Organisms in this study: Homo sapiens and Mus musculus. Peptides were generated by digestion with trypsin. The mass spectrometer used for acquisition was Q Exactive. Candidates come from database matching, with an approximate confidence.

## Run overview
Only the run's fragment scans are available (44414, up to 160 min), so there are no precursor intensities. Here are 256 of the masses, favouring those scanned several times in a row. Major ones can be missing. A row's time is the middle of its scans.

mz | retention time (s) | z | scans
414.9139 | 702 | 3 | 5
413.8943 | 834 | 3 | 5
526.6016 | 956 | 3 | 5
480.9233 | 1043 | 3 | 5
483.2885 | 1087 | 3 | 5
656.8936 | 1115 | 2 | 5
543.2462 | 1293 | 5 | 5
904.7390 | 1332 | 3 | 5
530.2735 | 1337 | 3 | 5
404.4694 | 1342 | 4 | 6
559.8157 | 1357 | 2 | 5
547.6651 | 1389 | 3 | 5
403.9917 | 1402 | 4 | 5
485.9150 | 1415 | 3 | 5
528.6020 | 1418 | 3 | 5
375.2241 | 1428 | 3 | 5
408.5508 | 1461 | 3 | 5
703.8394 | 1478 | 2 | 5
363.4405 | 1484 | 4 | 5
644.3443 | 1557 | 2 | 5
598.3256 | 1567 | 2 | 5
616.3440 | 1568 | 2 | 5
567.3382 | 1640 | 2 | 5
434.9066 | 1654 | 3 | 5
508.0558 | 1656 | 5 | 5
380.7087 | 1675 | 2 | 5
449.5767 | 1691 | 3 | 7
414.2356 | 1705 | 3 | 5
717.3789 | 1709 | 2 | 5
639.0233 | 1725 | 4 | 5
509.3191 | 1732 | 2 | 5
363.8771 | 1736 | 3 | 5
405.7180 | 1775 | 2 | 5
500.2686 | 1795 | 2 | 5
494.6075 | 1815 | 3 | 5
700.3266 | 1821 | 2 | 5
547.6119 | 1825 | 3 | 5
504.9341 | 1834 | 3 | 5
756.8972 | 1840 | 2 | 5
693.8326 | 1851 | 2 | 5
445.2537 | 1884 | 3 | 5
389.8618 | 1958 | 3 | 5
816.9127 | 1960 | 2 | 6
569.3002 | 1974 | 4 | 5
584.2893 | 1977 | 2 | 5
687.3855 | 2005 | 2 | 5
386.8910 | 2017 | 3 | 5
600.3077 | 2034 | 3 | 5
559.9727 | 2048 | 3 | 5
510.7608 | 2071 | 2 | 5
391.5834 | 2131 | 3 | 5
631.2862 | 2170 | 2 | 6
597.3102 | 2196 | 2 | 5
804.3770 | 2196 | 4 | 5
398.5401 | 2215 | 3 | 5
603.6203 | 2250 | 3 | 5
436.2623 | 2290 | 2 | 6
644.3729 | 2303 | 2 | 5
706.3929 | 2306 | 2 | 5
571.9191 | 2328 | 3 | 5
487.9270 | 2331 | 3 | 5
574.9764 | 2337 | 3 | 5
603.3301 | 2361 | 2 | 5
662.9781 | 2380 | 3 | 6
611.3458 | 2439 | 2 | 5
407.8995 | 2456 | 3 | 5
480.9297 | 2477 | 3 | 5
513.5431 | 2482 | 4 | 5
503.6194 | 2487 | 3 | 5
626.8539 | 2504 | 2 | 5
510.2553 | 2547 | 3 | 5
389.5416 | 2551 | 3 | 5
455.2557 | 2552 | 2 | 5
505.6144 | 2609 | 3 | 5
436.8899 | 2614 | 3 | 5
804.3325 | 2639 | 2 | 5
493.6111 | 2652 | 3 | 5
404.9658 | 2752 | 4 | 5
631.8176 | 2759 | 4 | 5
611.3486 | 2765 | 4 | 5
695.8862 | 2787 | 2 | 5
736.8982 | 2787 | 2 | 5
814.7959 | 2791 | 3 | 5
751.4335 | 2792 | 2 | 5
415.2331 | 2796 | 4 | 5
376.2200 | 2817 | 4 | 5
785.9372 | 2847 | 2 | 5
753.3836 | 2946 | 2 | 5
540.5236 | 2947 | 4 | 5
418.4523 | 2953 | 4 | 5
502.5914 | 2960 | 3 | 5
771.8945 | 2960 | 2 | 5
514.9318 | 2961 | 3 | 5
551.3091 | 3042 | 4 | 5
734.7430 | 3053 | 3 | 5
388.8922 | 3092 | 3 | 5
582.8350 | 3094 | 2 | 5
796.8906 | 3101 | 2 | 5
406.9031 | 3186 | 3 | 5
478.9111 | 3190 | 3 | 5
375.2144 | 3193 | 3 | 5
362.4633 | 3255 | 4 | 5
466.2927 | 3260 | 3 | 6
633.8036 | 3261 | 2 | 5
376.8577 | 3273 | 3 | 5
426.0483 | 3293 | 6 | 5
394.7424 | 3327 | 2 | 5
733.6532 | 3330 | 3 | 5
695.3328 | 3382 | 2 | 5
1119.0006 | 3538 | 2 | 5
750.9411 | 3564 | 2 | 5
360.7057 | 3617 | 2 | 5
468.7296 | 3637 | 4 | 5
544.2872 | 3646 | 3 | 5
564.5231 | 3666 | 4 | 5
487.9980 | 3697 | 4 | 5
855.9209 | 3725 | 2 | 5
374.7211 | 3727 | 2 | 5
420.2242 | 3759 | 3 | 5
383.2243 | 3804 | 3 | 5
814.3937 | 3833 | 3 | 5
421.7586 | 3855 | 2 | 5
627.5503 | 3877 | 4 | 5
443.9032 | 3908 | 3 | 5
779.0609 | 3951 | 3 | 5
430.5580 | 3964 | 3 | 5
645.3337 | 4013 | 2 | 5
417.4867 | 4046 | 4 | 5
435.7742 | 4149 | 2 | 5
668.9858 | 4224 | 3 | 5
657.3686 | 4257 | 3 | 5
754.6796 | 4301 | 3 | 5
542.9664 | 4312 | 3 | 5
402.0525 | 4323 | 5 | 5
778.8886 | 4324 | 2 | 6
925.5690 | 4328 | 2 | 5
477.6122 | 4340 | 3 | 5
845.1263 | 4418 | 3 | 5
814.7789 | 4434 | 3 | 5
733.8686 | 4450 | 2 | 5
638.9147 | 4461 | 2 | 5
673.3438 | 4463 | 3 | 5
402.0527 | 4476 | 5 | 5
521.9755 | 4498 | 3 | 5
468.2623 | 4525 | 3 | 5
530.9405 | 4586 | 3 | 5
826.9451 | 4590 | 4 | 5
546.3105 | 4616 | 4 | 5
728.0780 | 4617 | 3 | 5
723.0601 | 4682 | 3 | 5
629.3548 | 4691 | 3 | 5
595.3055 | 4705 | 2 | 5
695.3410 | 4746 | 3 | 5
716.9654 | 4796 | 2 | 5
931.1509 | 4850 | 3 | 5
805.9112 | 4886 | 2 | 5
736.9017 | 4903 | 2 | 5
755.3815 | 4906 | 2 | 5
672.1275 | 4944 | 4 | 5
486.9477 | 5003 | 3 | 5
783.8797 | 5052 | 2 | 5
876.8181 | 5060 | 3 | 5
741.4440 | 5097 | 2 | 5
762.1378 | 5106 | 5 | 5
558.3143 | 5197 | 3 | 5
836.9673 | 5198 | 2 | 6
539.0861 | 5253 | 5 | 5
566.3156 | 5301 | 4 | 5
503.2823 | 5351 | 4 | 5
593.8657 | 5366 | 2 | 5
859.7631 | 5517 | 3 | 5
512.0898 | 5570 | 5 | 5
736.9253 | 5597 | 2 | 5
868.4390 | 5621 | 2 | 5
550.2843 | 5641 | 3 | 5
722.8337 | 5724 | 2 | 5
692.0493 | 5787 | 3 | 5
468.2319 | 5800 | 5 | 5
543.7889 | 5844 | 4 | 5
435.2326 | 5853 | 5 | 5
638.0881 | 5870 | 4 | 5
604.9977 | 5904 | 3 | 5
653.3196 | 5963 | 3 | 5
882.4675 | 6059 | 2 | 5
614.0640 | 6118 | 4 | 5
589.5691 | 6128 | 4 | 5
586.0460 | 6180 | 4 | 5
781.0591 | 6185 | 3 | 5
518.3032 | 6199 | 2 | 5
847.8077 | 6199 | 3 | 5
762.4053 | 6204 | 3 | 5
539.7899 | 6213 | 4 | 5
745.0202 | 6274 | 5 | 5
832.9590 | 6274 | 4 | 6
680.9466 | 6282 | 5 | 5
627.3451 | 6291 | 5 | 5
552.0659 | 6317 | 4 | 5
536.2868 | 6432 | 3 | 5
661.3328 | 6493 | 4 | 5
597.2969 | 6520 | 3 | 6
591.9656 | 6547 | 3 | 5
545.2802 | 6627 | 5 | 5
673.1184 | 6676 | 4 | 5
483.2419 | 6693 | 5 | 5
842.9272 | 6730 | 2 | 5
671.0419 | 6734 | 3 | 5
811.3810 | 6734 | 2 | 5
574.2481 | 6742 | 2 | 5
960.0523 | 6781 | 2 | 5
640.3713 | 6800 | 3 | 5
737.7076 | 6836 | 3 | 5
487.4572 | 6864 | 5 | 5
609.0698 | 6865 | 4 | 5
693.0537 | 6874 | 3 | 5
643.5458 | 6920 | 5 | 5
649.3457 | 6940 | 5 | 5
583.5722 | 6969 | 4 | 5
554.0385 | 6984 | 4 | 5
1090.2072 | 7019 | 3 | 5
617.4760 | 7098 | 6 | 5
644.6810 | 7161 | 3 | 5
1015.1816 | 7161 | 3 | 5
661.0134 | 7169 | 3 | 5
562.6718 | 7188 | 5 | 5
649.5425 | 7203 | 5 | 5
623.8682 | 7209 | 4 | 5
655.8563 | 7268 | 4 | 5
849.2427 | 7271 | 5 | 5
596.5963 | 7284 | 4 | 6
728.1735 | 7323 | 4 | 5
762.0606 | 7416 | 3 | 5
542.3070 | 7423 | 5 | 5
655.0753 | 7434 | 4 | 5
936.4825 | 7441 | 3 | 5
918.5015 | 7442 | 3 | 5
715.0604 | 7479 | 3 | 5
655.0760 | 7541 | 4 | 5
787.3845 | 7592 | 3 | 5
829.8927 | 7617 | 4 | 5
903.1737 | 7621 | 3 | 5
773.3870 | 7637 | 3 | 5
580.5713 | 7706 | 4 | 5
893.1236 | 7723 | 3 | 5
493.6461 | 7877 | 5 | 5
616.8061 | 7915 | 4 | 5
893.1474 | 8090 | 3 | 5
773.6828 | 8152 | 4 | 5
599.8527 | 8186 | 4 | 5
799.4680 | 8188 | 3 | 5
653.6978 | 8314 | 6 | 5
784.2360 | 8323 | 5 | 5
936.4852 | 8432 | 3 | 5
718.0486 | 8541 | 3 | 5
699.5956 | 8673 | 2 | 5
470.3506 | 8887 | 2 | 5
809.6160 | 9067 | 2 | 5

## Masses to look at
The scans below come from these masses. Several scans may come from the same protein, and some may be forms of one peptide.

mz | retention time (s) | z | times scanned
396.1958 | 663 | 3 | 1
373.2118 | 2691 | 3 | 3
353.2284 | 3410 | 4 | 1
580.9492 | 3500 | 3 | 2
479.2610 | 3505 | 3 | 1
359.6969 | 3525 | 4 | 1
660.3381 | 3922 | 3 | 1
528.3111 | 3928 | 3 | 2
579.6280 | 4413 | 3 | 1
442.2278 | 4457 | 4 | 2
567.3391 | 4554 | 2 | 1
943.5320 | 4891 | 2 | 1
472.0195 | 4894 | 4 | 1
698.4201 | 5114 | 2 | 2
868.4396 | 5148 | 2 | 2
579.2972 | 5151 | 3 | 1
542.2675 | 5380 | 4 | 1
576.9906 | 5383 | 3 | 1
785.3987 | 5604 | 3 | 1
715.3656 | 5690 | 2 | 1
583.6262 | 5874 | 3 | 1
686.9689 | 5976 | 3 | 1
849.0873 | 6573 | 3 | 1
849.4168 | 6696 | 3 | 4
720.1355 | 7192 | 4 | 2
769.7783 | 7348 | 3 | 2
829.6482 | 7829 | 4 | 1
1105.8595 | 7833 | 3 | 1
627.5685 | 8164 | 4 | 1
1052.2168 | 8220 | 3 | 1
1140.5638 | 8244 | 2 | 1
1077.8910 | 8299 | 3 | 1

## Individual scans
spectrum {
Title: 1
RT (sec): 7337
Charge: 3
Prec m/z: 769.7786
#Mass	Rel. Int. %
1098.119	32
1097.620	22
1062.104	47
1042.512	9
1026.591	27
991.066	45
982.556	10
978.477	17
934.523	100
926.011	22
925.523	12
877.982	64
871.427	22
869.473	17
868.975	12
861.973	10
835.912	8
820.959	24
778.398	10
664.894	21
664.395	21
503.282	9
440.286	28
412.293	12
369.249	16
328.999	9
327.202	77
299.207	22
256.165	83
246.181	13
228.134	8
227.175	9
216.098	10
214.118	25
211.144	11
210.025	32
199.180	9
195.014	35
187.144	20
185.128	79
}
Assignment: IAAAILNTPDLRKQWLQEVK (firm)
Source protein: Aspartate aminotransferase, mitochondrial (GOT2, P00505)
Peak identities: y2 (246.181), y4 (503.282), y10^2 (664.395), y13^2 (820.959), y14^2 (877.982), y15^2 (934.523), y16^2 (991.066), y17^2 (1026.591), y18^2 (1062.104), y19^2 (1097.620), b2 (185.128), b3 (256.165), b4 (327.202), b5 (440.286), y14-H2O^2 (868.975), y14-NH3^2 (869.473), y15-H2O^2 (925.523), y15-NH3^2 (926.011), y16-NH3^2 (982.556), a4 (299.207), a5 (412.293), internal-IL-CO (199.180), internal-AAA (214.118), internal-NT (216.098), internal-IL (227.175), internal-LN (228.134), internal-AAIL (369.249), y10^2 M+1 (664.894), y19^2 M+1 (1098.119)

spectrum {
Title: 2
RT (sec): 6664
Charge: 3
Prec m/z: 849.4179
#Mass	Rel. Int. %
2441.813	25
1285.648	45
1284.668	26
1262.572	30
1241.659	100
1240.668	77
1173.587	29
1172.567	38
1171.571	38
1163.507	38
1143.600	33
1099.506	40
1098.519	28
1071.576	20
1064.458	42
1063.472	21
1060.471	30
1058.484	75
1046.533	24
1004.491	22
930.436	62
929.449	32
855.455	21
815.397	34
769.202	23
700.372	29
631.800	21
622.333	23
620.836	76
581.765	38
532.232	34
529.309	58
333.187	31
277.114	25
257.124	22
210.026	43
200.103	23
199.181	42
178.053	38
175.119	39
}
Assignment: MTPRFDSNN[+0.9840]VVLIEDNGNPVGTR (tentative); else MTPRFDSN[+0.9840]NVVLIEDNGNPVGTR (speculative)
The site of the modification is ambiguous.
Source protein: Large ribosomal subunit protein uL14m (MRPL14, Q6P1L8), if the peptide is right
Peak identities under the best match: y1 (175.119), y3 (333.187), y5 (529.309), y7 (700.372), y9 (929.449), y10 (1058.484), y11 (1171.571), y12 (1284.668), b9 (1064.458), b10 (1163.507), b11 (1262.572), b11^2 (631.800), b20-H2O^2 (1098.519), y11 M+1 (1172.567)

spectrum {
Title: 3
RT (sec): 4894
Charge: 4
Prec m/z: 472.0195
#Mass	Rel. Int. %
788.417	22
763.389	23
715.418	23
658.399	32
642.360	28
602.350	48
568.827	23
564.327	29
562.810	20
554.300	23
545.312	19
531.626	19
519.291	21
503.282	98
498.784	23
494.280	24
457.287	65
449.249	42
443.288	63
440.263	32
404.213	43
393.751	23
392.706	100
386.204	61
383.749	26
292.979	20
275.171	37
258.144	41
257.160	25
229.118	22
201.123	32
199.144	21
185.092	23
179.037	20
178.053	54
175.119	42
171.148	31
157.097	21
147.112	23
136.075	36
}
Assignment: RSPVKVVFPSGEVVEQK (firm)
Source protein: rRNA methyltransferase 3, mitochondrial (MRM3, Q9HC36)
Peak identities: y1 (147.112), y2 (275.171), y3 (404.213), y4 (503.282), y5 (602.350), y7 (788.417), b4 (440.263), b7^2 (383.749), b8^2 (457.287), b12^2 (642.360), y2-H2O (257.160), y2-NH3 (258.144), y3-H2O (386.204), b11-H2O^2 (568.827)

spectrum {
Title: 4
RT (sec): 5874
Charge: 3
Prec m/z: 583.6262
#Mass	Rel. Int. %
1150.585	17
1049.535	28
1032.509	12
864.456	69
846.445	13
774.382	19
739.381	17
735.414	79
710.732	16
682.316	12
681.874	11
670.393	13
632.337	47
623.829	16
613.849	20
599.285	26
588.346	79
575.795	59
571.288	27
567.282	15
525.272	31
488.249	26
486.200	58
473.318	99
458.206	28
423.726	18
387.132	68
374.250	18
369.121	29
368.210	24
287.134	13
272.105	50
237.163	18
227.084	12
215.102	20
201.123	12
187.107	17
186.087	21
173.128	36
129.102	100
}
Assignment: C[+39.9949]KDVLTGQEFDVRAK (fair)
Source protein: Glycerol-3-phosphate dehydrogenase, mitochondrial (GPD2, P43304), if the peptide is right
Peak identities: y3 (374.250), y4 (473.318), y4^2 (237.163), y5 (588.346), y6 (735.414), y6^2 (368.210), y7 (864.456), y9 (1049.535), y9^2 (525.272), y10 (1150.585), y10^2 (575.795), y11^2 (632.337), y12^2 (681.874), y13^2 (739.381), b2 (272.105), b3 (387.132), b4 (486.200), b5 (599.285), y1-H2O (129.102), y2-NH3 (201.123), y7-H2O (846.445), y7-H2O^2 (423.726), y8-NH3^2 (488.249), y9-NH3 (1032.509), y10-NH3^2 (567.282), y11-NH3^2 (623.829), b3-H2O (369.121), b6-H2O (682.316), a4 (458.206), a5 (571.288), internal-GQ (186.087), internal-DV-CO (187.107), internal-DV (215.102), internal-TGQ (287.134)

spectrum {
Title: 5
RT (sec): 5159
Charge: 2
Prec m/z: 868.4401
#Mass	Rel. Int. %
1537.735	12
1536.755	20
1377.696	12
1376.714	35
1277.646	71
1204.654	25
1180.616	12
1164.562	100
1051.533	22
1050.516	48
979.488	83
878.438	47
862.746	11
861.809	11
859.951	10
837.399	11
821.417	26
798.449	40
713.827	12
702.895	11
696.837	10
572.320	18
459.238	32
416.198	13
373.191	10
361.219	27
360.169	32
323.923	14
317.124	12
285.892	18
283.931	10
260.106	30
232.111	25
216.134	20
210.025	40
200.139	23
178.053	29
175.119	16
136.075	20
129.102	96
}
Assignment: AKC[+57.0215]VINATGPFTDSVR (firm)
Source protein: Glycerol-3-phosphate dehydrogenase, mitochondrial (GPD2, P43304)
Peak identities: y1 (175.119), y3 (361.219), y7 (821.417), y8 (878.438), y9 (979.488), y10 (1050.516), y11 (1164.562), y12 (1277.646), y13 (1376.714), y14 (1536.755), b2 (200.139), b3 (360.169), b4 (459.238), b5 (572.320), internal-C[+57.0215]V-CO (232.111), internal-C[+57.0215]V (260.106), internal-C[+57.0215]VI (373.191)

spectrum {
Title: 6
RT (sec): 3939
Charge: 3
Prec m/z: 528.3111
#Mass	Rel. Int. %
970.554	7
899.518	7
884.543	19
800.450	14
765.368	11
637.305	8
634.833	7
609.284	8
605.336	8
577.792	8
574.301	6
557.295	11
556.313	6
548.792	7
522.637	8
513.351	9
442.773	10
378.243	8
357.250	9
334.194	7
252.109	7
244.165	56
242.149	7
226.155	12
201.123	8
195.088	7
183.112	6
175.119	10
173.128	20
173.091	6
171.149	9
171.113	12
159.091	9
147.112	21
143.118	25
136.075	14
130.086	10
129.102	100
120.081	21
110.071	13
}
Assignment: KIDQKAVDSQILPK (firm)
Source protein: Large ribosomal subunit protein eL6 (RPL6, Q02878)
Peak identities: y1 (147.112), y2 (244.165), y3 (357.250), y7 (800.450), y8 (899.518), y9 (970.554), b10^2 (557.295), y1-H2O (129.102), y1-NH3 (130.086), y2-H2O (226.155), b6-NH3^2 (334.194), parent-NH3^3 (522.637)

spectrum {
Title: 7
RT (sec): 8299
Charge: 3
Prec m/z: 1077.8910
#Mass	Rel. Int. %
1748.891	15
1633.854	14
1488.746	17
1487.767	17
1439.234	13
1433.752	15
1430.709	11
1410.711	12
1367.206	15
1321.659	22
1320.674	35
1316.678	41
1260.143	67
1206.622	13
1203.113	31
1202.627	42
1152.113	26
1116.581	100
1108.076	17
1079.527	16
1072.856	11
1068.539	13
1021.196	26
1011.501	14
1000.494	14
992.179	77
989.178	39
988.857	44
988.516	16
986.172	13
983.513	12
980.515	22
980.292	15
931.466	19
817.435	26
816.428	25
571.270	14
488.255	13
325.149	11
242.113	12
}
Assignment: VASPGSTIDTAPLSSVDSLINKFDSQLGGQAR (firm)
Source protein: Cingulin (CGN, Q9P2M7)
Peak identities: y5 (488.255), y8 (816.428), y9 (931.466), y11 (1206.622), y12 (1320.674), y13 (1433.752), y15 (1633.854), y15^2 (817.435), y16 (1748.891), y19^2 (1011.501), y21^2 (1116.581), y22^2 (1152.113), y23^2 (1202.627), y24^2 (1260.143), y25^2 (1316.678), y26^2 (1367.206), y27^2 (1410.711), y28^2 (1439.234), y29^2 (1487.767), y29^3 (992.179), b11 (1000.494), y21-NH3^2 (1108.076), y28-NH3^2 (1430.709), b12-H2O (1079.527), internal-SPG (242.113), internal-PGSTID (571.270)

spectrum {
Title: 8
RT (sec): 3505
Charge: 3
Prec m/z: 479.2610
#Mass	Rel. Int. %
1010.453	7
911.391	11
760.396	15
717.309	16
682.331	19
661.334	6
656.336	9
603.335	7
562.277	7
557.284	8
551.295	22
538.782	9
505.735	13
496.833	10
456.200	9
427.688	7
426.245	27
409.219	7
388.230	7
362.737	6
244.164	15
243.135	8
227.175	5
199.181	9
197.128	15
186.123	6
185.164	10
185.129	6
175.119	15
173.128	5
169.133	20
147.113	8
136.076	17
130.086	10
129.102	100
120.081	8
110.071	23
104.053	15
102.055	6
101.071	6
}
Assignment: KALIVGHC[+57.0215]MPGPR (firm)
Source protein: Large ribosomal subunit protein uL14m (MRPL14, Q6P1L8)
Peak identities: y1 (175.119), y4 (426.245), y5 (557.284), y6 (717.309), y7^2 (427.688), y8 (911.391), y8^2 (456.200), y9 (1010.453), y9^2 (505.735), y10^2 (562.277), y4-NH3 (409.219), immonium M (104.053), immonium H (110.071)

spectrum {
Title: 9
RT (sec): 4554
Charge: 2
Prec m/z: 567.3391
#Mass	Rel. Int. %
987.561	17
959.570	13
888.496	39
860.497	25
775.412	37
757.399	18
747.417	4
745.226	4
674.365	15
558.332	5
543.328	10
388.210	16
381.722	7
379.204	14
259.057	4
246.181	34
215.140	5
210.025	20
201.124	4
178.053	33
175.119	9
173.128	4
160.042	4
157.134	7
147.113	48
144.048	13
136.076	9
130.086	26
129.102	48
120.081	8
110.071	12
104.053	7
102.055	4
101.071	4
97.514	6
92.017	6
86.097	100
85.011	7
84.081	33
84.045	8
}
Assignment: RLSSVMTIVK (firm)
Source protein: rRNA methyltransferase 3, mitochondrial (MRM3, Q9HC36)
Peak identities: y1 (147.113), y2 (246.181), b5 (543.328), b6 (674.365), b7 (775.412), b7^2 (388.210), b8 (888.496), b9 (987.561), y1-H2O (129.102), y1-NH3 (130.086), b7-H2O (757.399), b7-H2O^2 (379.204), a7 (747.417), a8 (860.497), a9 (959.570), parent-H2O^2 (558.332), internal-LS-CO (173.128), internal-LS (201.124), internal-TI (215.140), immonium K-NH3 (84.081), immonium L/I (86.097), immonium M (104.053)

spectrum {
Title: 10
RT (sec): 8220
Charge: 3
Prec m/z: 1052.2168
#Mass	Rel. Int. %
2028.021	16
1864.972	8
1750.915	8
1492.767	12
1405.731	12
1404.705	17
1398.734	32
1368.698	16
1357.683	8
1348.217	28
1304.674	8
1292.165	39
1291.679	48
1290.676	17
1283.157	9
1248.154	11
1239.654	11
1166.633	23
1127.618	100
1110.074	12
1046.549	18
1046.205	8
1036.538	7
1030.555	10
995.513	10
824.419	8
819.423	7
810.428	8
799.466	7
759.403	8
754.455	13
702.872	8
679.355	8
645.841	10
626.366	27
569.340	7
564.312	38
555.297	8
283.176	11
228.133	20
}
Assignment: GLGMTLSYLFREPATINYPFEKGPLSPR (firm)
Source protein: NADH dehydrogenase [ubiquinone] iron-sulfur protein 8, mitochondrial (NDUFS8, O00217)
Peak identities: y5 (569.340), y6 (626.366), y7 (754.455), y9 (1030.555), y10 (1127.618), y10^2 (564.312), y11 (1290.676), y11^2 (645.841), y12 (1404.705), y12^2 (702.872), y13^2 (759.403), y18^2 (1036.538), y19^2 (1110.074), y20^2 (1166.633), y21^2 (1248.154), y22^2 (1291.679), y23^2 (1348.217), y26^2 (1492.767), y26^3 (995.513), b3 (228.133), b11 (1239.654), b12 (1368.698), b15^2 (819.423), b16 (1750.915), b17 (1864.972), b18 (2028.021), b25^2 (1398.734), y22-NH3^2 (1283.157), b6-H2O (555.297), b15-H2O^2 (810.428), parent-H2O^3 (1046.205), parent-NH3^3 (1046.549), internal-KGP (283.176)

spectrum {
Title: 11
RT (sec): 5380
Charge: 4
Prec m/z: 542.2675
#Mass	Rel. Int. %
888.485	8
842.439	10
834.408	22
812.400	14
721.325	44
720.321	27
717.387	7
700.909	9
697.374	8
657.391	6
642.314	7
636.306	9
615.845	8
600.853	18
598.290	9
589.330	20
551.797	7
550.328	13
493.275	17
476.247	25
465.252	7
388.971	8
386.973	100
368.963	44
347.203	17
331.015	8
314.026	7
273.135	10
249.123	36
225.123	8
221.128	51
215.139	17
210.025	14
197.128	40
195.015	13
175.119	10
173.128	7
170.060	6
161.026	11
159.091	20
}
Assignment: ELNWDDYKKQEQLETAR (firm)
Source protein: Glycerol-3-phosphate dehydrogenase, mitochondrial (GPD2, P43304)
Peak identities: y1 (175.119), y3 (347.203), y4 (476.247), y5 (589.330), y6 (717.387), y9^2 (551.797), y10^2 (615.845), y11^2 (697.374), y11^3 (465.252), y13^2 (812.400), b2-H2O (225.123), a2 (215.139), immonium W (159.091)

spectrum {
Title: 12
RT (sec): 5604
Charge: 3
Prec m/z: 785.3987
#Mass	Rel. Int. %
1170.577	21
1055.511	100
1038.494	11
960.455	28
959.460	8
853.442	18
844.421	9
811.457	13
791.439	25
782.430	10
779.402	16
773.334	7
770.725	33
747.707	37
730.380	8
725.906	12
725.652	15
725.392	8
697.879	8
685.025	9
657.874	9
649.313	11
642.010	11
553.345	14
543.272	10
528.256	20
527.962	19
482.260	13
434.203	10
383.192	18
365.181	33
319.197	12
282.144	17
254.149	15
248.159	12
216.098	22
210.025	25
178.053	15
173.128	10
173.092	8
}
Assignment: TAEENLDRRVPIPVDRSC[+57.0215]GGL (good)
Source protein: Glycerol-3-phosphate dehydrogenase, mitochondrial (GPD2, P43304)
Peak identities: y6 (649.313), y9 (960.455), y11 (1170.577), y14^2 (791.439), y18^3 (685.025), b2 (173.092), b7 (773.334), b9^2 (543.272), b12^2 (697.879), b15^2 (853.442), y10-H2O (1055.511), y14-H2O^2 (782.430), parent-H2O^3 (779.402)

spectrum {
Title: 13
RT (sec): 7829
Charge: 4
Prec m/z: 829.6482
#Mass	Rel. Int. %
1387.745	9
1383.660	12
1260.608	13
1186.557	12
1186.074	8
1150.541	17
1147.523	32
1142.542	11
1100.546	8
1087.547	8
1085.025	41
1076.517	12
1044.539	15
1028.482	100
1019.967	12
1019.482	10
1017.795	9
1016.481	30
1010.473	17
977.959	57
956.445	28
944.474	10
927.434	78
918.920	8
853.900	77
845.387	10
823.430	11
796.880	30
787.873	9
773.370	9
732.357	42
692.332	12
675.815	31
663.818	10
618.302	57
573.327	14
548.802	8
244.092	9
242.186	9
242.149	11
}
Assignment: LKEAQNTC[+57.0215]AMLTTFNEIDMSNIQEMRAR (good)
Source protein: Dihydrolipoyllysine-residue succinyltransferase component of 2-oxoglutarate dehydrogenase complex, mitochondrial (DLST, P36957)
Peak identities: y10^2 (618.302), y11^2 (675.815), y12^2 (732.357), y13^2 (796.880), y14^2 (853.900), y15^2 (927.434), y16^2 (977.959), y17^2 (1028.482), y18^2 (1085.025), y19^2 (1150.541), b2 (242.186), b9 (1016.481), b10 (1147.523), b11 (1260.608), y6-NH3 (773.370), y13-H2O^2 (787.873), y14-NH3^2 (845.387), y15-NH3^2 (918.920), y17-H2O^2 (1019.482), y17-NH3^2 (1019.967), y18-NH3^2 (1076.517), internal-IQ (242.149), internal-NE (244.092)

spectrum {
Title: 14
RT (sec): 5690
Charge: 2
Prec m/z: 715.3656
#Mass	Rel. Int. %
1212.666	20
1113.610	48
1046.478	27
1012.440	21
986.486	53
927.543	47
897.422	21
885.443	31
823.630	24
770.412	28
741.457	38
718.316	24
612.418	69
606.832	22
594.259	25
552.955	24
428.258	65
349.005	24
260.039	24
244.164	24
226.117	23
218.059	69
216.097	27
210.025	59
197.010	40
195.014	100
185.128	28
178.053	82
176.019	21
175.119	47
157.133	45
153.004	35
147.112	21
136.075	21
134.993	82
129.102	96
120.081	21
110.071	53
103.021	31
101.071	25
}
Assignment: GC[+57.0215]VDAWEPKVLR (firm)
Source protein: rRNA methyltransferase 3, mitochondrial (MRM3, Q9HC36)
Peak identities: y1 (175.119), y5 (612.418), y6 (741.457), y7 (927.543), y9 (1113.610), y10 (1212.666), y10^2 (606.832), b2 (218.059)

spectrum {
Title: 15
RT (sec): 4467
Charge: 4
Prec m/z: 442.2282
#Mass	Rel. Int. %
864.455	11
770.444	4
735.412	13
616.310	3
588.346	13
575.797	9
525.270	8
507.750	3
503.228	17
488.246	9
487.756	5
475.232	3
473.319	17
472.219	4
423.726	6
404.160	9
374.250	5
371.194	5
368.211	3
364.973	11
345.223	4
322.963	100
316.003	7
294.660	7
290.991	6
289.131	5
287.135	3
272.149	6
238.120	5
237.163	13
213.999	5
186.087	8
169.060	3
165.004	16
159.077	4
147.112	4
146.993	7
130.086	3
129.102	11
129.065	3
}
Assignment: C[+57.0215]KDVLTGQEFDVRAK (firm)
Source protein: Glycerol-3-phosphate dehydrogenase, mitochondrial (GPD2, P43304)
Peak identities: y1 (147.112), y3 (374.250), y4 (473.319), y4^2 (237.163), y5 (588.346), y6 (735.412), y6^2 (368.211), y7 (864.455), y9^2 (525.270), y10^2 (575.797), b2 (289.131), b3 (404.160), b4 (503.228), b5 (616.310), y1-H2O (129.102), y1-NH3 (130.086), y7-H2O^2 (423.726), y8-H2O^2 (487.756), y8-NH3^2 (488.246), a4 (475.232), internal-TG (159.077), internal-GQ (186.087), internal-TGQ (287.135)

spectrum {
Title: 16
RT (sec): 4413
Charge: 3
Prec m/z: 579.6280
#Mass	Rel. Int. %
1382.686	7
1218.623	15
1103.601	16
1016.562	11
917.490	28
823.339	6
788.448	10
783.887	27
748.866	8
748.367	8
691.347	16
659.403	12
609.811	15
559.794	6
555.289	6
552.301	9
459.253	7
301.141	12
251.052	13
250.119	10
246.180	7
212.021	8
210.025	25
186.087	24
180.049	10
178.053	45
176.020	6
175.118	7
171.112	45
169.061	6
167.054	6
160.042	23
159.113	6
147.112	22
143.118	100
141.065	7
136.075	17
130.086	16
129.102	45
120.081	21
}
Assignment: AVANYDSVEEGEKVVK (firm)
Source protein: Peroxisomal multifunctional enzyme type 2 (HSD17B4, P51659)
Peak identities: y1 (147.112), y2 (246.180), y6 (659.403), y7 (788.448), y8 (917.490), y8^2 (459.253), y9 (1016.562), y10 (1103.601), y10^2 (552.301), y11 (1218.623), y11^2 (609.811), y12^2 (691.347), y13^2 (748.367), y14^2 (783.887), b2 (171.112), y1-H2O (129.102), y1-NH3 (130.086), a2 (143.118), internal-AN (186.087), immonium Y (136.075), y13^2 M+1 (748.866)

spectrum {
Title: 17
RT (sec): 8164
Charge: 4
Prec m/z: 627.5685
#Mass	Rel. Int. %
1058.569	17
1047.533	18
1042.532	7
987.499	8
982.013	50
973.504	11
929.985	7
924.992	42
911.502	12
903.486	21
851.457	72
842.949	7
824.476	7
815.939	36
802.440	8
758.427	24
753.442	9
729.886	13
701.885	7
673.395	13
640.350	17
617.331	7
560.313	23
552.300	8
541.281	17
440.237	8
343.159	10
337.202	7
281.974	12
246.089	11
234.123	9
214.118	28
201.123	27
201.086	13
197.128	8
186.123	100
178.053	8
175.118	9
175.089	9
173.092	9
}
Assignment: NVEAMNFADIERTITELGEKAR (firm)
Source protein: Dihydrolipoyllysine-residue succinyltransferase component of 2-oxoglutarate dehydrogenase complex, mitochondrial (DLST, P36957)
Peak identities: y1 (175.118), y5 (560.313), y6 (673.395), y6^2 (337.202), y7 (802.440), y8 (903.486), y12^2 (701.885), y13^2 (758.427), y14^2 (815.939), y15^2 (851.457), y16^2 (924.992), y17^2 (982.013), y18^2 (1047.533), b2 (214.118), b3 (343.159), y15-NH3^2 (842.949), y17-NH3^2 (973.504), a2 (186.123), internal-EA-CO (173.092), internal-EA (201.086), internal-MN (246.089)
Further peaks fit a co-eluting peptide: DLPVTEAVFSALVTGHAR [z=3] - y4 (440.237), y5 (541.281), y6 (640.350), y8 (824.476), y9 (911.502), y10 (1058.569)

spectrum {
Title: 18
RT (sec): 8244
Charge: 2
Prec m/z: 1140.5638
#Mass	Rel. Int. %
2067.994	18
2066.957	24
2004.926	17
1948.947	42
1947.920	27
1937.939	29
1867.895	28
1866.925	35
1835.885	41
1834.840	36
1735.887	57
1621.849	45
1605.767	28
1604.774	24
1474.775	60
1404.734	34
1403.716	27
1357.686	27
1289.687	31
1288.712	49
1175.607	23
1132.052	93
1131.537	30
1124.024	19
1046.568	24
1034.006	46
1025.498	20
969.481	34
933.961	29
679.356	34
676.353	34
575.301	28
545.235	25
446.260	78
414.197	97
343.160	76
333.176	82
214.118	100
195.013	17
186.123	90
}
Against scan 17, this peptide measures about 227.13 Da lighter. Shared peaks include scan 17's b2 and b3. Shifted by that mass, divided by the ion's charge: scan 17's y5 to 333.176 (y3 here), y6 to 446.260 (y4 here), y7 to 575.301 (y5 here), y8 to 676.353 (y6 here), y18^2 to 933.961 (y16^2 here).
Assignment: NVEAMNFADIERTITELGEK (firm)
Source protein: Dihydrolipoyllysine-residue succinyltransferase component of 2-oxoglutarate dehydrogenase complex, mitochondrial (DLST, P36957)
Peak identities: y3 (333.176), y4 (446.260), y5 (575.301), y6 (676.353), y9 (1046.568), y10 (1175.607), y11 (1288.712), y12 (1403.716), y13 (1474.775), y14 (1621.849), y15 (1735.887), y16 (1866.925), y16^2 (933.961), y17 (1937.939), y17^2 (969.481), y18^2 (1034.006), b2 (214.118), b3 (343.160), b4 (414.197), b5 (545.235), b14 (1604.774), b16 (1834.840), b17 (1947.920), y18-NH3^2 (1025.498), a2 (186.123), parent-H2O^2 (1131.537), parent-NH3^2 (1132.052), b14 M+1 (1605.767)

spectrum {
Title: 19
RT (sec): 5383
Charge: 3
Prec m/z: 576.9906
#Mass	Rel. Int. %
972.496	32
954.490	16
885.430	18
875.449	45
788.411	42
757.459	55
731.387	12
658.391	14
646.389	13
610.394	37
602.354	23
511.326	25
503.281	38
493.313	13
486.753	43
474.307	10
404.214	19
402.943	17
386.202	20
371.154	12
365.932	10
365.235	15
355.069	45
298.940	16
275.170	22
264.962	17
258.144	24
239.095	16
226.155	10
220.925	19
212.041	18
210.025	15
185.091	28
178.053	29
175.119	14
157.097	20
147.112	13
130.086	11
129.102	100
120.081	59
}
Relative to scan 3, the neutral mass is about 156.10 Da lighter. The peaks in common include scan 3's y1, y2, y3, y4, y5 and y7.
Assignment: SPVKVVFPSGEVVEQK (firm)
Source protein: rRNA methyltransferase 3, mitochondrial (MRM3, Q9HC36)
Peak identities: y1 (147.112), y2 (275.170), y3 (404.214), y4 (503.281), y5 (602.354), y6 (731.387), y7 (788.411), y8 (875.449), y9 (972.496), y9^2 (486.753), b2 (185.091), b5 (511.326), b6 (610.394), b7 (757.459), y1-H2O (129.102), y1-NH3 (130.086), y2-NH3 (258.144), y3-H2O (386.202), y9-H2O (954.490), b5-H2O (493.313), a2 (157.097), internal-PSGE (371.154), internal-KVVF (474.307), immonium F (120.081)

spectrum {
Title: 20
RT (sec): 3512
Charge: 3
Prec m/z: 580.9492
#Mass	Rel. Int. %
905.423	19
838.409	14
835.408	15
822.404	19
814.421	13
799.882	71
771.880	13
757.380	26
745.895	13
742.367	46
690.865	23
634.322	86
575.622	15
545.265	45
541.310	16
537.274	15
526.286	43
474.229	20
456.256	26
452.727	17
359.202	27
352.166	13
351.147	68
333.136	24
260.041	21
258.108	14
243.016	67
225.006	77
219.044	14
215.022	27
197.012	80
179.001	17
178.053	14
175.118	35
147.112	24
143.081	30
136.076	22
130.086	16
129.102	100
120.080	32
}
Assignment: AADCISEPVNREPPSR (firm)
Source protein: Glycerol-3-phosphate dehydrogenase, mitochondrial (GPD2, P43304)
Peak identities: y1 (175.118), y3 (359.202), y4 (456.256), y9^2 (526.286), y11^2 (634.322), y12^2 (690.865), y13^2 (742.367), y14^2 (799.882), y15^2 (835.408), b2 (143.081), b3 (258.108), y7-NH3 (838.409)

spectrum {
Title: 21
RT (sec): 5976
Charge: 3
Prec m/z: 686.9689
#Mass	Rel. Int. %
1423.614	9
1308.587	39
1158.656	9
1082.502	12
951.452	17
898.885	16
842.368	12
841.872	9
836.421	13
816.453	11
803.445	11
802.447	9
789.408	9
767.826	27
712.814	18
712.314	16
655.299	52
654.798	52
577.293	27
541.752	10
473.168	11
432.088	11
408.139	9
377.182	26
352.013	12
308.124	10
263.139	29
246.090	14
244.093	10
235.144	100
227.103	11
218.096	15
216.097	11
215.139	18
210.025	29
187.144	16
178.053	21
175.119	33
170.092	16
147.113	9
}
Assignment: YVNMQDPEMDMKSVTDR (firm)
Source protein: NADH dehydrogenase [ubiquinone] iron-sulfur protein 8, mitochondrial (NDUFS8, O00217)
Peak identities: y1 (175.119), y5 (577.293), y7 (836.421), y8 (951.452), y9 (1082.502), y9^2 (541.752), y11 (1308.587), y11^2 (654.798), y12 (1423.614), y12^2 (712.314), y14^2 (841.872), y15^2 (898.885), b2 (263.139), b3 (377.182), y13-NH3^2 (767.826), a2 (235.144), internal-QD-CO (216.097), internal-NM-CO (218.096), internal-PE (227.103), internal-QD (244.093), internal-NM (246.090), internal-DPEM (473.168), y11^2 M+1 (655.299), y12^2 M+1 (712.814), y14^2 M+1 (842.368)

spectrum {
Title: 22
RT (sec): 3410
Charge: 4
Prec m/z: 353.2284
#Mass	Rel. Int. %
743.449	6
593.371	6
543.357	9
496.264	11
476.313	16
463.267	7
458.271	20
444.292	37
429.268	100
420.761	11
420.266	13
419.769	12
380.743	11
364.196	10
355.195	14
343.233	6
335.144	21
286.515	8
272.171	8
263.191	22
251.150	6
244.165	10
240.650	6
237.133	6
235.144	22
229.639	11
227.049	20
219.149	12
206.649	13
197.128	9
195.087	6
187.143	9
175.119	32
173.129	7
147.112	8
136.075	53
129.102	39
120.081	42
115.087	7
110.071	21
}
Assignment: IKTPIPTSLRKR (good)
Source protein: Large ribosomal subunit protein uL14m (MRPL14, Q6P1L8)
Peak identities: y1 (175.119), y6^2 (380.743), y7^2 (429.268), y7^3 (286.515), b3 (343.233), y6-NH3 (743.449), y7-H2O^2 (420.266), internal-TSLR (458.271)

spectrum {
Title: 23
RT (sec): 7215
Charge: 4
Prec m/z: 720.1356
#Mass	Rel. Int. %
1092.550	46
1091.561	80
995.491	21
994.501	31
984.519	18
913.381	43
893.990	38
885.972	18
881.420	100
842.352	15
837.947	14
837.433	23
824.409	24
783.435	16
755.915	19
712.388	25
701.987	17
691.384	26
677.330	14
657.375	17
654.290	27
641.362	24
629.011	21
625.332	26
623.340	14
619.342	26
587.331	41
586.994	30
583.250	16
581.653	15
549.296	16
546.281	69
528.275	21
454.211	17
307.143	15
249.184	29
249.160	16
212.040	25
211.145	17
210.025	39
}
Assignment: KAEAQIAAKNLDKEYLPIGGLAEFC[+57.0215]K (firm)
Source protein: Aspartate aminotransferase, mitochondrial (GOT2, P00505)
Peak identities: y2 (307.143), y3 (454.211), y4 (583.250), y5 (654.290), y7 (824.409), y8 (881.420), y9 (994.501), y10 (1091.561), y10^2 (546.281), b5 (528.275), b6 (641.362), b7 (712.388), b8 (783.435), b13^2 (691.384), b14^2 (755.915), b15^2 (837.433), b16^2 (893.990), b6-H2O (623.340), internal-LP (211.145)

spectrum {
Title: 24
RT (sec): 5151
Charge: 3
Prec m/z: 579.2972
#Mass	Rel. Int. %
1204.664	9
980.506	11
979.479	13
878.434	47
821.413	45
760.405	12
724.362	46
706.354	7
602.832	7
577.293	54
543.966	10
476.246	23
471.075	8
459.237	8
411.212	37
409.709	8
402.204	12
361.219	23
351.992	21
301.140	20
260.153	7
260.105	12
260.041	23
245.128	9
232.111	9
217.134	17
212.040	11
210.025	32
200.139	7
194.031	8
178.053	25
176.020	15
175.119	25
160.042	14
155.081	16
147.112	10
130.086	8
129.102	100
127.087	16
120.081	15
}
Same neutral mass as scan 5, in a different charge state and at about the same time. Recurring here: that scan's b2, b4, y1, y3, y7, y8 and y9.
Assignment: AKC[+57.0215]VINATGPFTDSVR (firm)
Source protein: Glycerol-3-phosphate dehydrogenase, mitochondrial (GPD2, P43304)
Peak identities: y1 (175.119), y3 (361.219), y4 (476.246), y5 (577.293), y6 (724.362), y7 (821.413), y7^2 (411.212), y8 (878.434), y9 (979.479), b2 (200.139), b4 (459.237), y6-H2O (706.354), y7-H2O^2 (402.204), internal-GP-CO (127.087), internal-GP (155.081), internal-PF-CO (217.134), internal-C[+57.0215]V-CO (232.111), internal-PF (245.128), internal-C[+57.0215]V (260.105), immonium F (120.081)

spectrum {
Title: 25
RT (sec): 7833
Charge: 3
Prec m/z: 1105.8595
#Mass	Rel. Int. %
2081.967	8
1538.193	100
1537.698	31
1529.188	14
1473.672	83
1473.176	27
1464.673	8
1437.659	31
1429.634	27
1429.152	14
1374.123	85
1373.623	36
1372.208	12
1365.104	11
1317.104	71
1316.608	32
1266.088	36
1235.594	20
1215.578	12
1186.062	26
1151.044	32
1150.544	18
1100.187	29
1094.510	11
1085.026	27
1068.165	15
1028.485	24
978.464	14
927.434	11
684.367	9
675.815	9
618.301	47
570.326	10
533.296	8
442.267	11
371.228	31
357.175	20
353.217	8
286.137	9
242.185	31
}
The same neutral mass as scan 13, at another charge and at about the same time. Shared peaks include that scan's b2, y10^2, y11^2, y15^2, y17^2, y18^2 and y19^2.
Assignment: LKEAQNTC[+57.0215]AMLTTFNEIDMSNIQEMRAR (firm)
Source protein: Dihydrolipoyllysine-residue succinyltransferase component of 2-oxoglutarate dehydrogenase complex, mitochondrial (DLST, P36957)
Peak identities: y4 (533.296), y10 (1235.594), y10^2 (618.301), y11^2 (675.815), y15^2 (927.434), y17^2 (1028.485), y18^2 (1085.026), y19^2 (1150.544), y20^2 (1186.062), y21^2 (1266.088), y22^2 (1316.608), y23^2 (1373.623), y24^2 (1437.659), y25^2 (1473.176), y26^2 (1537.698), y27^3 (1068.165), b2 (242.185), b3 (371.228), b4 (442.267), b5 (570.326), b6 (684.367), y23-NH3^2 (1365.104), y24-NH3^2 (1429.152), y25-NH3^2 (1464.673), y26-NH3^2 (1529.188), b3-H2O (353.217), parent-NH3^3 (1100.187), internal-NEI (357.175), y19^2 M+1 (1151.044), y22^2 M+1 (1317.104), y23^2 M+1 (1374.123), y25^2 M+1 (1473.672), y26^2 M+1 (1538.193)

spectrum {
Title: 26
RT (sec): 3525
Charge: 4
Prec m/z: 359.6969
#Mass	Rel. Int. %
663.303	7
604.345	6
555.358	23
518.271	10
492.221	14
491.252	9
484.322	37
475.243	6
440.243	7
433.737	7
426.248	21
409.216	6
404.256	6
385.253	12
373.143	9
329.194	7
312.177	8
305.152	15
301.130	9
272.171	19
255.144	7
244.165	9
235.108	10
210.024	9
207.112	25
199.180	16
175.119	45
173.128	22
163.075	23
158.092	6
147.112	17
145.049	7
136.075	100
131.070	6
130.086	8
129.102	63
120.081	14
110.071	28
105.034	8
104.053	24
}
Assignment: KALIVGHC[+57.0215]MPGPR (good)
Source protein: Large ribosomal subunit protein uL14m (MRPL14, Q6P1L8)
Peak identities: y1 (175.119), y2 (272.171), y3 (329.194), y4 (426.248), b8^2 (440.243), y1-NH3 (158.092), y2-NH3 (255.144), y4-NH3 (409.216), immonium M (104.053), immonium H (110.071)

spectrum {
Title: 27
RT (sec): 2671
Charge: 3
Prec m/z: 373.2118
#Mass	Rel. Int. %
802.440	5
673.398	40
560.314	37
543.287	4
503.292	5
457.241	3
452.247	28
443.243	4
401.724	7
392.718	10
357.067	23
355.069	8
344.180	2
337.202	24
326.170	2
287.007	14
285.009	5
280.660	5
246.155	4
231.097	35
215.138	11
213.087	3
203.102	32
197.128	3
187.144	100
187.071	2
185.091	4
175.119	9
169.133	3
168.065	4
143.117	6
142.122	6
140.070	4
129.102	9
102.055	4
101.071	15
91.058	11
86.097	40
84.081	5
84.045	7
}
Compared with scan 17, this peptide measures about 1389.63 Da lighter. Recurring here: scan 17's y1, y5, y6, y6^2 and y7.
Assignment: TITELGEKAR (firm)
Source protein: Dihydrolipoyllysine-residue succinyltransferase component of 2-oxoglutarate dehydrogenase complex, mitochondrial (DLST, P36957)
Peak identities: y1 (175.119), y2 (246.155), y4 (503.292), y5 (560.314), y5^2 (280.660), y6 (673.398), y6^2 (337.202), y7 (802.440), y7^2 (401.724), y8^2 (452.247), b2 (215.138), y5-NH3 (543.287), y7-H2O^2 (392.718), y8-H2O^2 (443.243), b2-H2O (197.128), a2 (187.144), internal-GE (187.071), internal-TE-CO (203.102), internal-TE-H2O (213.087), internal-TE (231.097), internal-ITE-H2O (326.170), internal-ITE (344.180), immonium E-H2O (84.045), immonium K-NH3 (84.081), immonium L/I (86.097), immonium E (102.055)

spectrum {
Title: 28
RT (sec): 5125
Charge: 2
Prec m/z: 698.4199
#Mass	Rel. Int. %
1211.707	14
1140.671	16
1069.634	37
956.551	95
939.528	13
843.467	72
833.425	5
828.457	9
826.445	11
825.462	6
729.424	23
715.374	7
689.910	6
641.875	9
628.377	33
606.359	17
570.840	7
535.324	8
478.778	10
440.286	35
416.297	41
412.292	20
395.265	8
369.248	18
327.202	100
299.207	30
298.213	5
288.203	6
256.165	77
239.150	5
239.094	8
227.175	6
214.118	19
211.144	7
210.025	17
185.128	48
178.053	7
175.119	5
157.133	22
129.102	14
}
Relative to scan 1, this peptide measures about 911.49 Da lighter. The peaks in common include scan 1's b2, b3, b4 and b5. Shifted by that mass, divided by the ion's charge: scan 1's y15^2 to 478.778 (y8^2 here), y16^2 to 535.324 (y9^2 here), y17^2 to 570.840 (y10^2 here), y18^2 to 606.359 (y11^2 here), y19^2 to 641.875 (y12^2 here).
Assignment: IAAAILNTPDLRK (firm)
Source protein: Aspartate aminotransferase, mitochondrial (GOT2, P00505)
Peak identities: y3 (416.297), y5 (628.377), y6 (729.424), y7 (843.467), y8 (956.551), y8^2 (478.778), y9 (1069.634), y9^2 (535.324), y10 (1140.671), y10^2 (570.840), y11 (1211.707), y11^2 (606.359), y12^2 (641.875), b2 (185.128), b3 (256.165), b4 (327.202), b5 (440.286), y1-H2O (129.102), y7-H2O (825.462), y7-NH3 (826.445), y8-NH3 (939.528), a2 (157.133), a4 (299.207), a5 (412.292), parent-NH3^2 (689.910), internal-AAA (214.118), internal-IL (227.175), internal-AIL (298.213), internal-AAIL (369.248)

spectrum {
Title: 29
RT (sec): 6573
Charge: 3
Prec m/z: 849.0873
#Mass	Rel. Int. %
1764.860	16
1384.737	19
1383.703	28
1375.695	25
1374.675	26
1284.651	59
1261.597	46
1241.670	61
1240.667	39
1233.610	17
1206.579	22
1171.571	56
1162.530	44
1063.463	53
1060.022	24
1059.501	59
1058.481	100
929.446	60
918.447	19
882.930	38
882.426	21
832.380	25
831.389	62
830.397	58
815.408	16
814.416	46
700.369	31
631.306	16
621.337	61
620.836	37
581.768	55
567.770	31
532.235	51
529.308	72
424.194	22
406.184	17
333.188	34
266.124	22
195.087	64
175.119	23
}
Assignment: MTPRFDSNNVVLIEDNGNPVGTR (firm)
Source protein: Large ribosomal subunit protein uL14m (MRPL14, Q6P1L8)
Peak identities: y1 (175.119), y3 (333.188), y5 (529.308), y7 (700.369), y8 (814.416), y9 (929.446), y10 (1058.481), y11 (1171.571), y12 (1284.651), b9 (1063.463), b9^2 (532.235), b10 (1162.530), b10^2 (581.768), b11 (1261.597), b11^2 (631.306), b12 (1374.675), a11 (1233.610)

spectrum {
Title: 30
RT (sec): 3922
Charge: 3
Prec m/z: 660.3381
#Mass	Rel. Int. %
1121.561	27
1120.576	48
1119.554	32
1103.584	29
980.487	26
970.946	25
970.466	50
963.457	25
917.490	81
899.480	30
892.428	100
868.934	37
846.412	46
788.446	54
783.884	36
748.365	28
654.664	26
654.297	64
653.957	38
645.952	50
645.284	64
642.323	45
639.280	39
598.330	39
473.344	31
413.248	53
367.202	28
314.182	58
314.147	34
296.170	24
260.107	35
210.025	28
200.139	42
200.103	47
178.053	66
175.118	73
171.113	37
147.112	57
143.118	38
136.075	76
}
Relative to scan 16, the neutral mass is about 242.13 Da heavier. Recurring here: that scan's y1, y7, y8, y10, y13^2 and y14^2. Moved by the same mass: that scan's b2 to 413.248 (b5 here).
Assignment: GGKAVANYDSVEEGEKVVK (firm)
Source protein: Peroxisomal multifunctional enzyme type 2 (HSD17B4, P51659)
Peak identities: y1 (147.112), y4 (473.344), y7 (788.446), y8 (917.490), y10 (1103.584), y13^2 (748.365), y14^2 (783.884), y16^2 (868.934), b4 (314.182), b5 (413.248), b7 (598.330), b10 (963.457), y8-H2O (899.480), b4-H2O (296.170), parent-NH3^3 (654.664), immonium Y (136.075)

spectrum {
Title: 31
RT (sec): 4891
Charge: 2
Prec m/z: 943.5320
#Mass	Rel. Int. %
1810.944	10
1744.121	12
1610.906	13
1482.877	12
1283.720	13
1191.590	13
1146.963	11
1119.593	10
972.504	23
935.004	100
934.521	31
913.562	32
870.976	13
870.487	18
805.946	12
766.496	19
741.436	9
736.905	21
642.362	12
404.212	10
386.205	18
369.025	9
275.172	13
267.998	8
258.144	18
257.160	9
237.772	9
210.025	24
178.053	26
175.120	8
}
Assignment: RSPVKVVFPSGEVVEQK picked at isotope +1 (good)
Source protein: rRNA methyltransferase 3, mitochondrial (MRM3, Q9HC36)
Peak identities: y2 (275.172), y3 (404.212), y9 (972.504), b7 (766.496), b8 (913.562), b12 (1283.720), b12^2 (642.362), b14^2 (741.436), b15 (1610.906), b15^2 (805.946), y2-H2O (257.160), y2-NH3 (258.144), y3-H2O (386.205), parent-NH3^2 (934.521)

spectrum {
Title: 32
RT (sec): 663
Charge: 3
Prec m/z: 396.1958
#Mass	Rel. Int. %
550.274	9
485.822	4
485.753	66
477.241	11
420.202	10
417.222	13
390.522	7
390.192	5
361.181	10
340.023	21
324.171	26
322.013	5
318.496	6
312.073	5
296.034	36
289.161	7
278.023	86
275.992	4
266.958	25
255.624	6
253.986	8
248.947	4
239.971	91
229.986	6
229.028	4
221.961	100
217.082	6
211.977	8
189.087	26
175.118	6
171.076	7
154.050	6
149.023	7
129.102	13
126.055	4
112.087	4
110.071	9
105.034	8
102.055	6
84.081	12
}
Assignment: SEHREKMNR (firm)
Source protein: Dihydrolipoyllysine-residue succinyltransferase component of 2-oxoglutarate dehydrogenase complex, mitochondrial (DLST, P36957)
Peak identities: y1 (175.118), y2 (289.161), y3 (420.202), y6^2 (417.222), y7^2 (485.753), y7^3 (324.171), y8^2 (550.274), b2 (217.082), b4^2 (255.624), y7-NH3^2 (477.241), a2 (189.087), parent-H2O^3 (390.192), parent-NH3^3 (390.522), immonium K-NH3 (84.081), immonium E (102.055), immonium H (110.071), immonium R-NH3 (112.087)

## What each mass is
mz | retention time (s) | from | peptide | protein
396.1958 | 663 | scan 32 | SEHREKMNR | DLST
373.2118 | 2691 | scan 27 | TITELGEKAR | DLST
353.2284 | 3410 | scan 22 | IKTPIPTSLRKR | MRPL14
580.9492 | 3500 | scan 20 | AADCISEPVNREPPSR | GPD2
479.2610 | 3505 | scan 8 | KALIVGHC[+57.0215]MPGPR | MRPL14
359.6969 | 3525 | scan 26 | KALIVGHC[+57.0215]MPGPR | MRPL14
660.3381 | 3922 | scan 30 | GGKAVANYDSVEEGEKVVK | HSD17B4
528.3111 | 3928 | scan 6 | KIDQKAVDSQILPK | RPL6
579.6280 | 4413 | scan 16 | AVANYDSVEEGEKVVK | HSD17B4
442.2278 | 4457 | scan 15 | C[+57.0215]KDVLTGQEFDVRAK | GPD2
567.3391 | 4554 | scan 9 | RLSSVMTIVK | MRM3
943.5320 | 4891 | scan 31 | RSPVKVVFPSGEVVEQK picked at isotope +1 | MRM3
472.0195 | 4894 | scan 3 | RSPVKVVFPSGEVVEQK | MRM3
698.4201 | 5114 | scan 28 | IAAAILNTPDLRK | GOT2
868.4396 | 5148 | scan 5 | AKC[+57.0215]VINATGPFTDSVR | GPD2
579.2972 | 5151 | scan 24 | AKC[+57.0215]VINATGPFTDSVR | GPD2
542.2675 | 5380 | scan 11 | ELNWDDYKKQEQLETAR | GPD2
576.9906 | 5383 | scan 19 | SPVKVVFPSGEVVEQK | MRM3
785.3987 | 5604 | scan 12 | TAEENLDRRVPIPVDRSC[+57.0215]GGL | GPD2
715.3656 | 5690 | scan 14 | GC[+57.0215]VDAWEPKVLR | MRM3
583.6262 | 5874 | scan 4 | C[+39.9949]KDVLTGQEFDVRAK (uncertain) | GPD2, if the peptide is right
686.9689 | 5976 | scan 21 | YVNMQDPEMDMKSVTDR | NDUFS8
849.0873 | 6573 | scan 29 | MTPRFDSNNVVLIEDNGNPVGTR | MRPL14
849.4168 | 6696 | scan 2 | MTPRFDSNN[+0.9840]VVLIEDNGNPVGTR (only a guess) | MRPL14, if the peptide is right
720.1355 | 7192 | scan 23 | KAEAQIAAKNLDKEYLPIGGLAEFC[+57.0215]K | GOT2
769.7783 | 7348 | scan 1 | IAAAILNTPDLRKQWLQEVK | GOT2
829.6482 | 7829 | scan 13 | LKEAQNTC[+57.0215]AMLTTFNEIDMSNIQEMRAR | DLST
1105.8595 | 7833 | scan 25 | LKEAQNTC[+57.0215]AMLTTFNEIDMSNIQEMRAR | DLST
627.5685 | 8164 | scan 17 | NVEAMNFADIERTITELGEKAR | DLST
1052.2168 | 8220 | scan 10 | GLGMTLSYLFREPATINYPFEKGPLSPR | NDUFS8
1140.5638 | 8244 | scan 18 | NVEAMNFADIERTITELGEK | DLST
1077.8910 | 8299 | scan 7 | VASPGSTIDTAPLSSVDSLINKFDSQLGGQAR | CGN

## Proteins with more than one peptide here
- Scans 1, 23 and 28: 3 peptides of Aspartate aminotransferase, mitochondrial (GOT2, P00505). These scans cover residues 82-107 and 326-345 of its 430 residues.
- Scans 3, 9, 14, 19 and 31: 4 peptides of rRNA methyltransferase 3, mitochondrial (MRM3, Q9HC36). These scans cover residues 35-51, 103-112 and 243-254 of its 420 residues.
- Scans 5, 11, 12, 15, 20 and 24: 5 peptides of Glycerol-3-phosphate dehydrogenase, mitochondrial (GPD2, P43304). These scans cover residues 42-57, 270-298, 580-596 and 707-727 of its 727 residues. Scan 4 may belong here too.
- Scans 8, 22, 26 and 29: 3 peptides of Large ribosomal subunit protein uL14m (MRPL14, Q6P1L8). These scans cover residues 83-130 of its 145 residues. Scan 2 may belong here too.
- Scans 10 and 21: 2 peptides of NADH dehydrogenase [ubiquinone] iron-sulfur protein 8, mitochondrial (NDUFS8, O00217). These scans cover residues 38-54 and 67-94 of its 210 residues.
- Scans 13, 17, 18, 25, 27 and 32: 5 peptides of Dihydrolipoyllysine-residue succinyltransferase component of 2-oxoglutarate dehydrogenase complex, mitochondrial (DLST, P36957). These scans cover residues 221-229, 238-265 and 334-355 of its 453 residues.
- Scans 16 and 30: 2 peptides of Peroxisomal multifunctional enzyme type 2 (HSD17B4, P51659). These scans cover residues 66-84 of its 736 residues.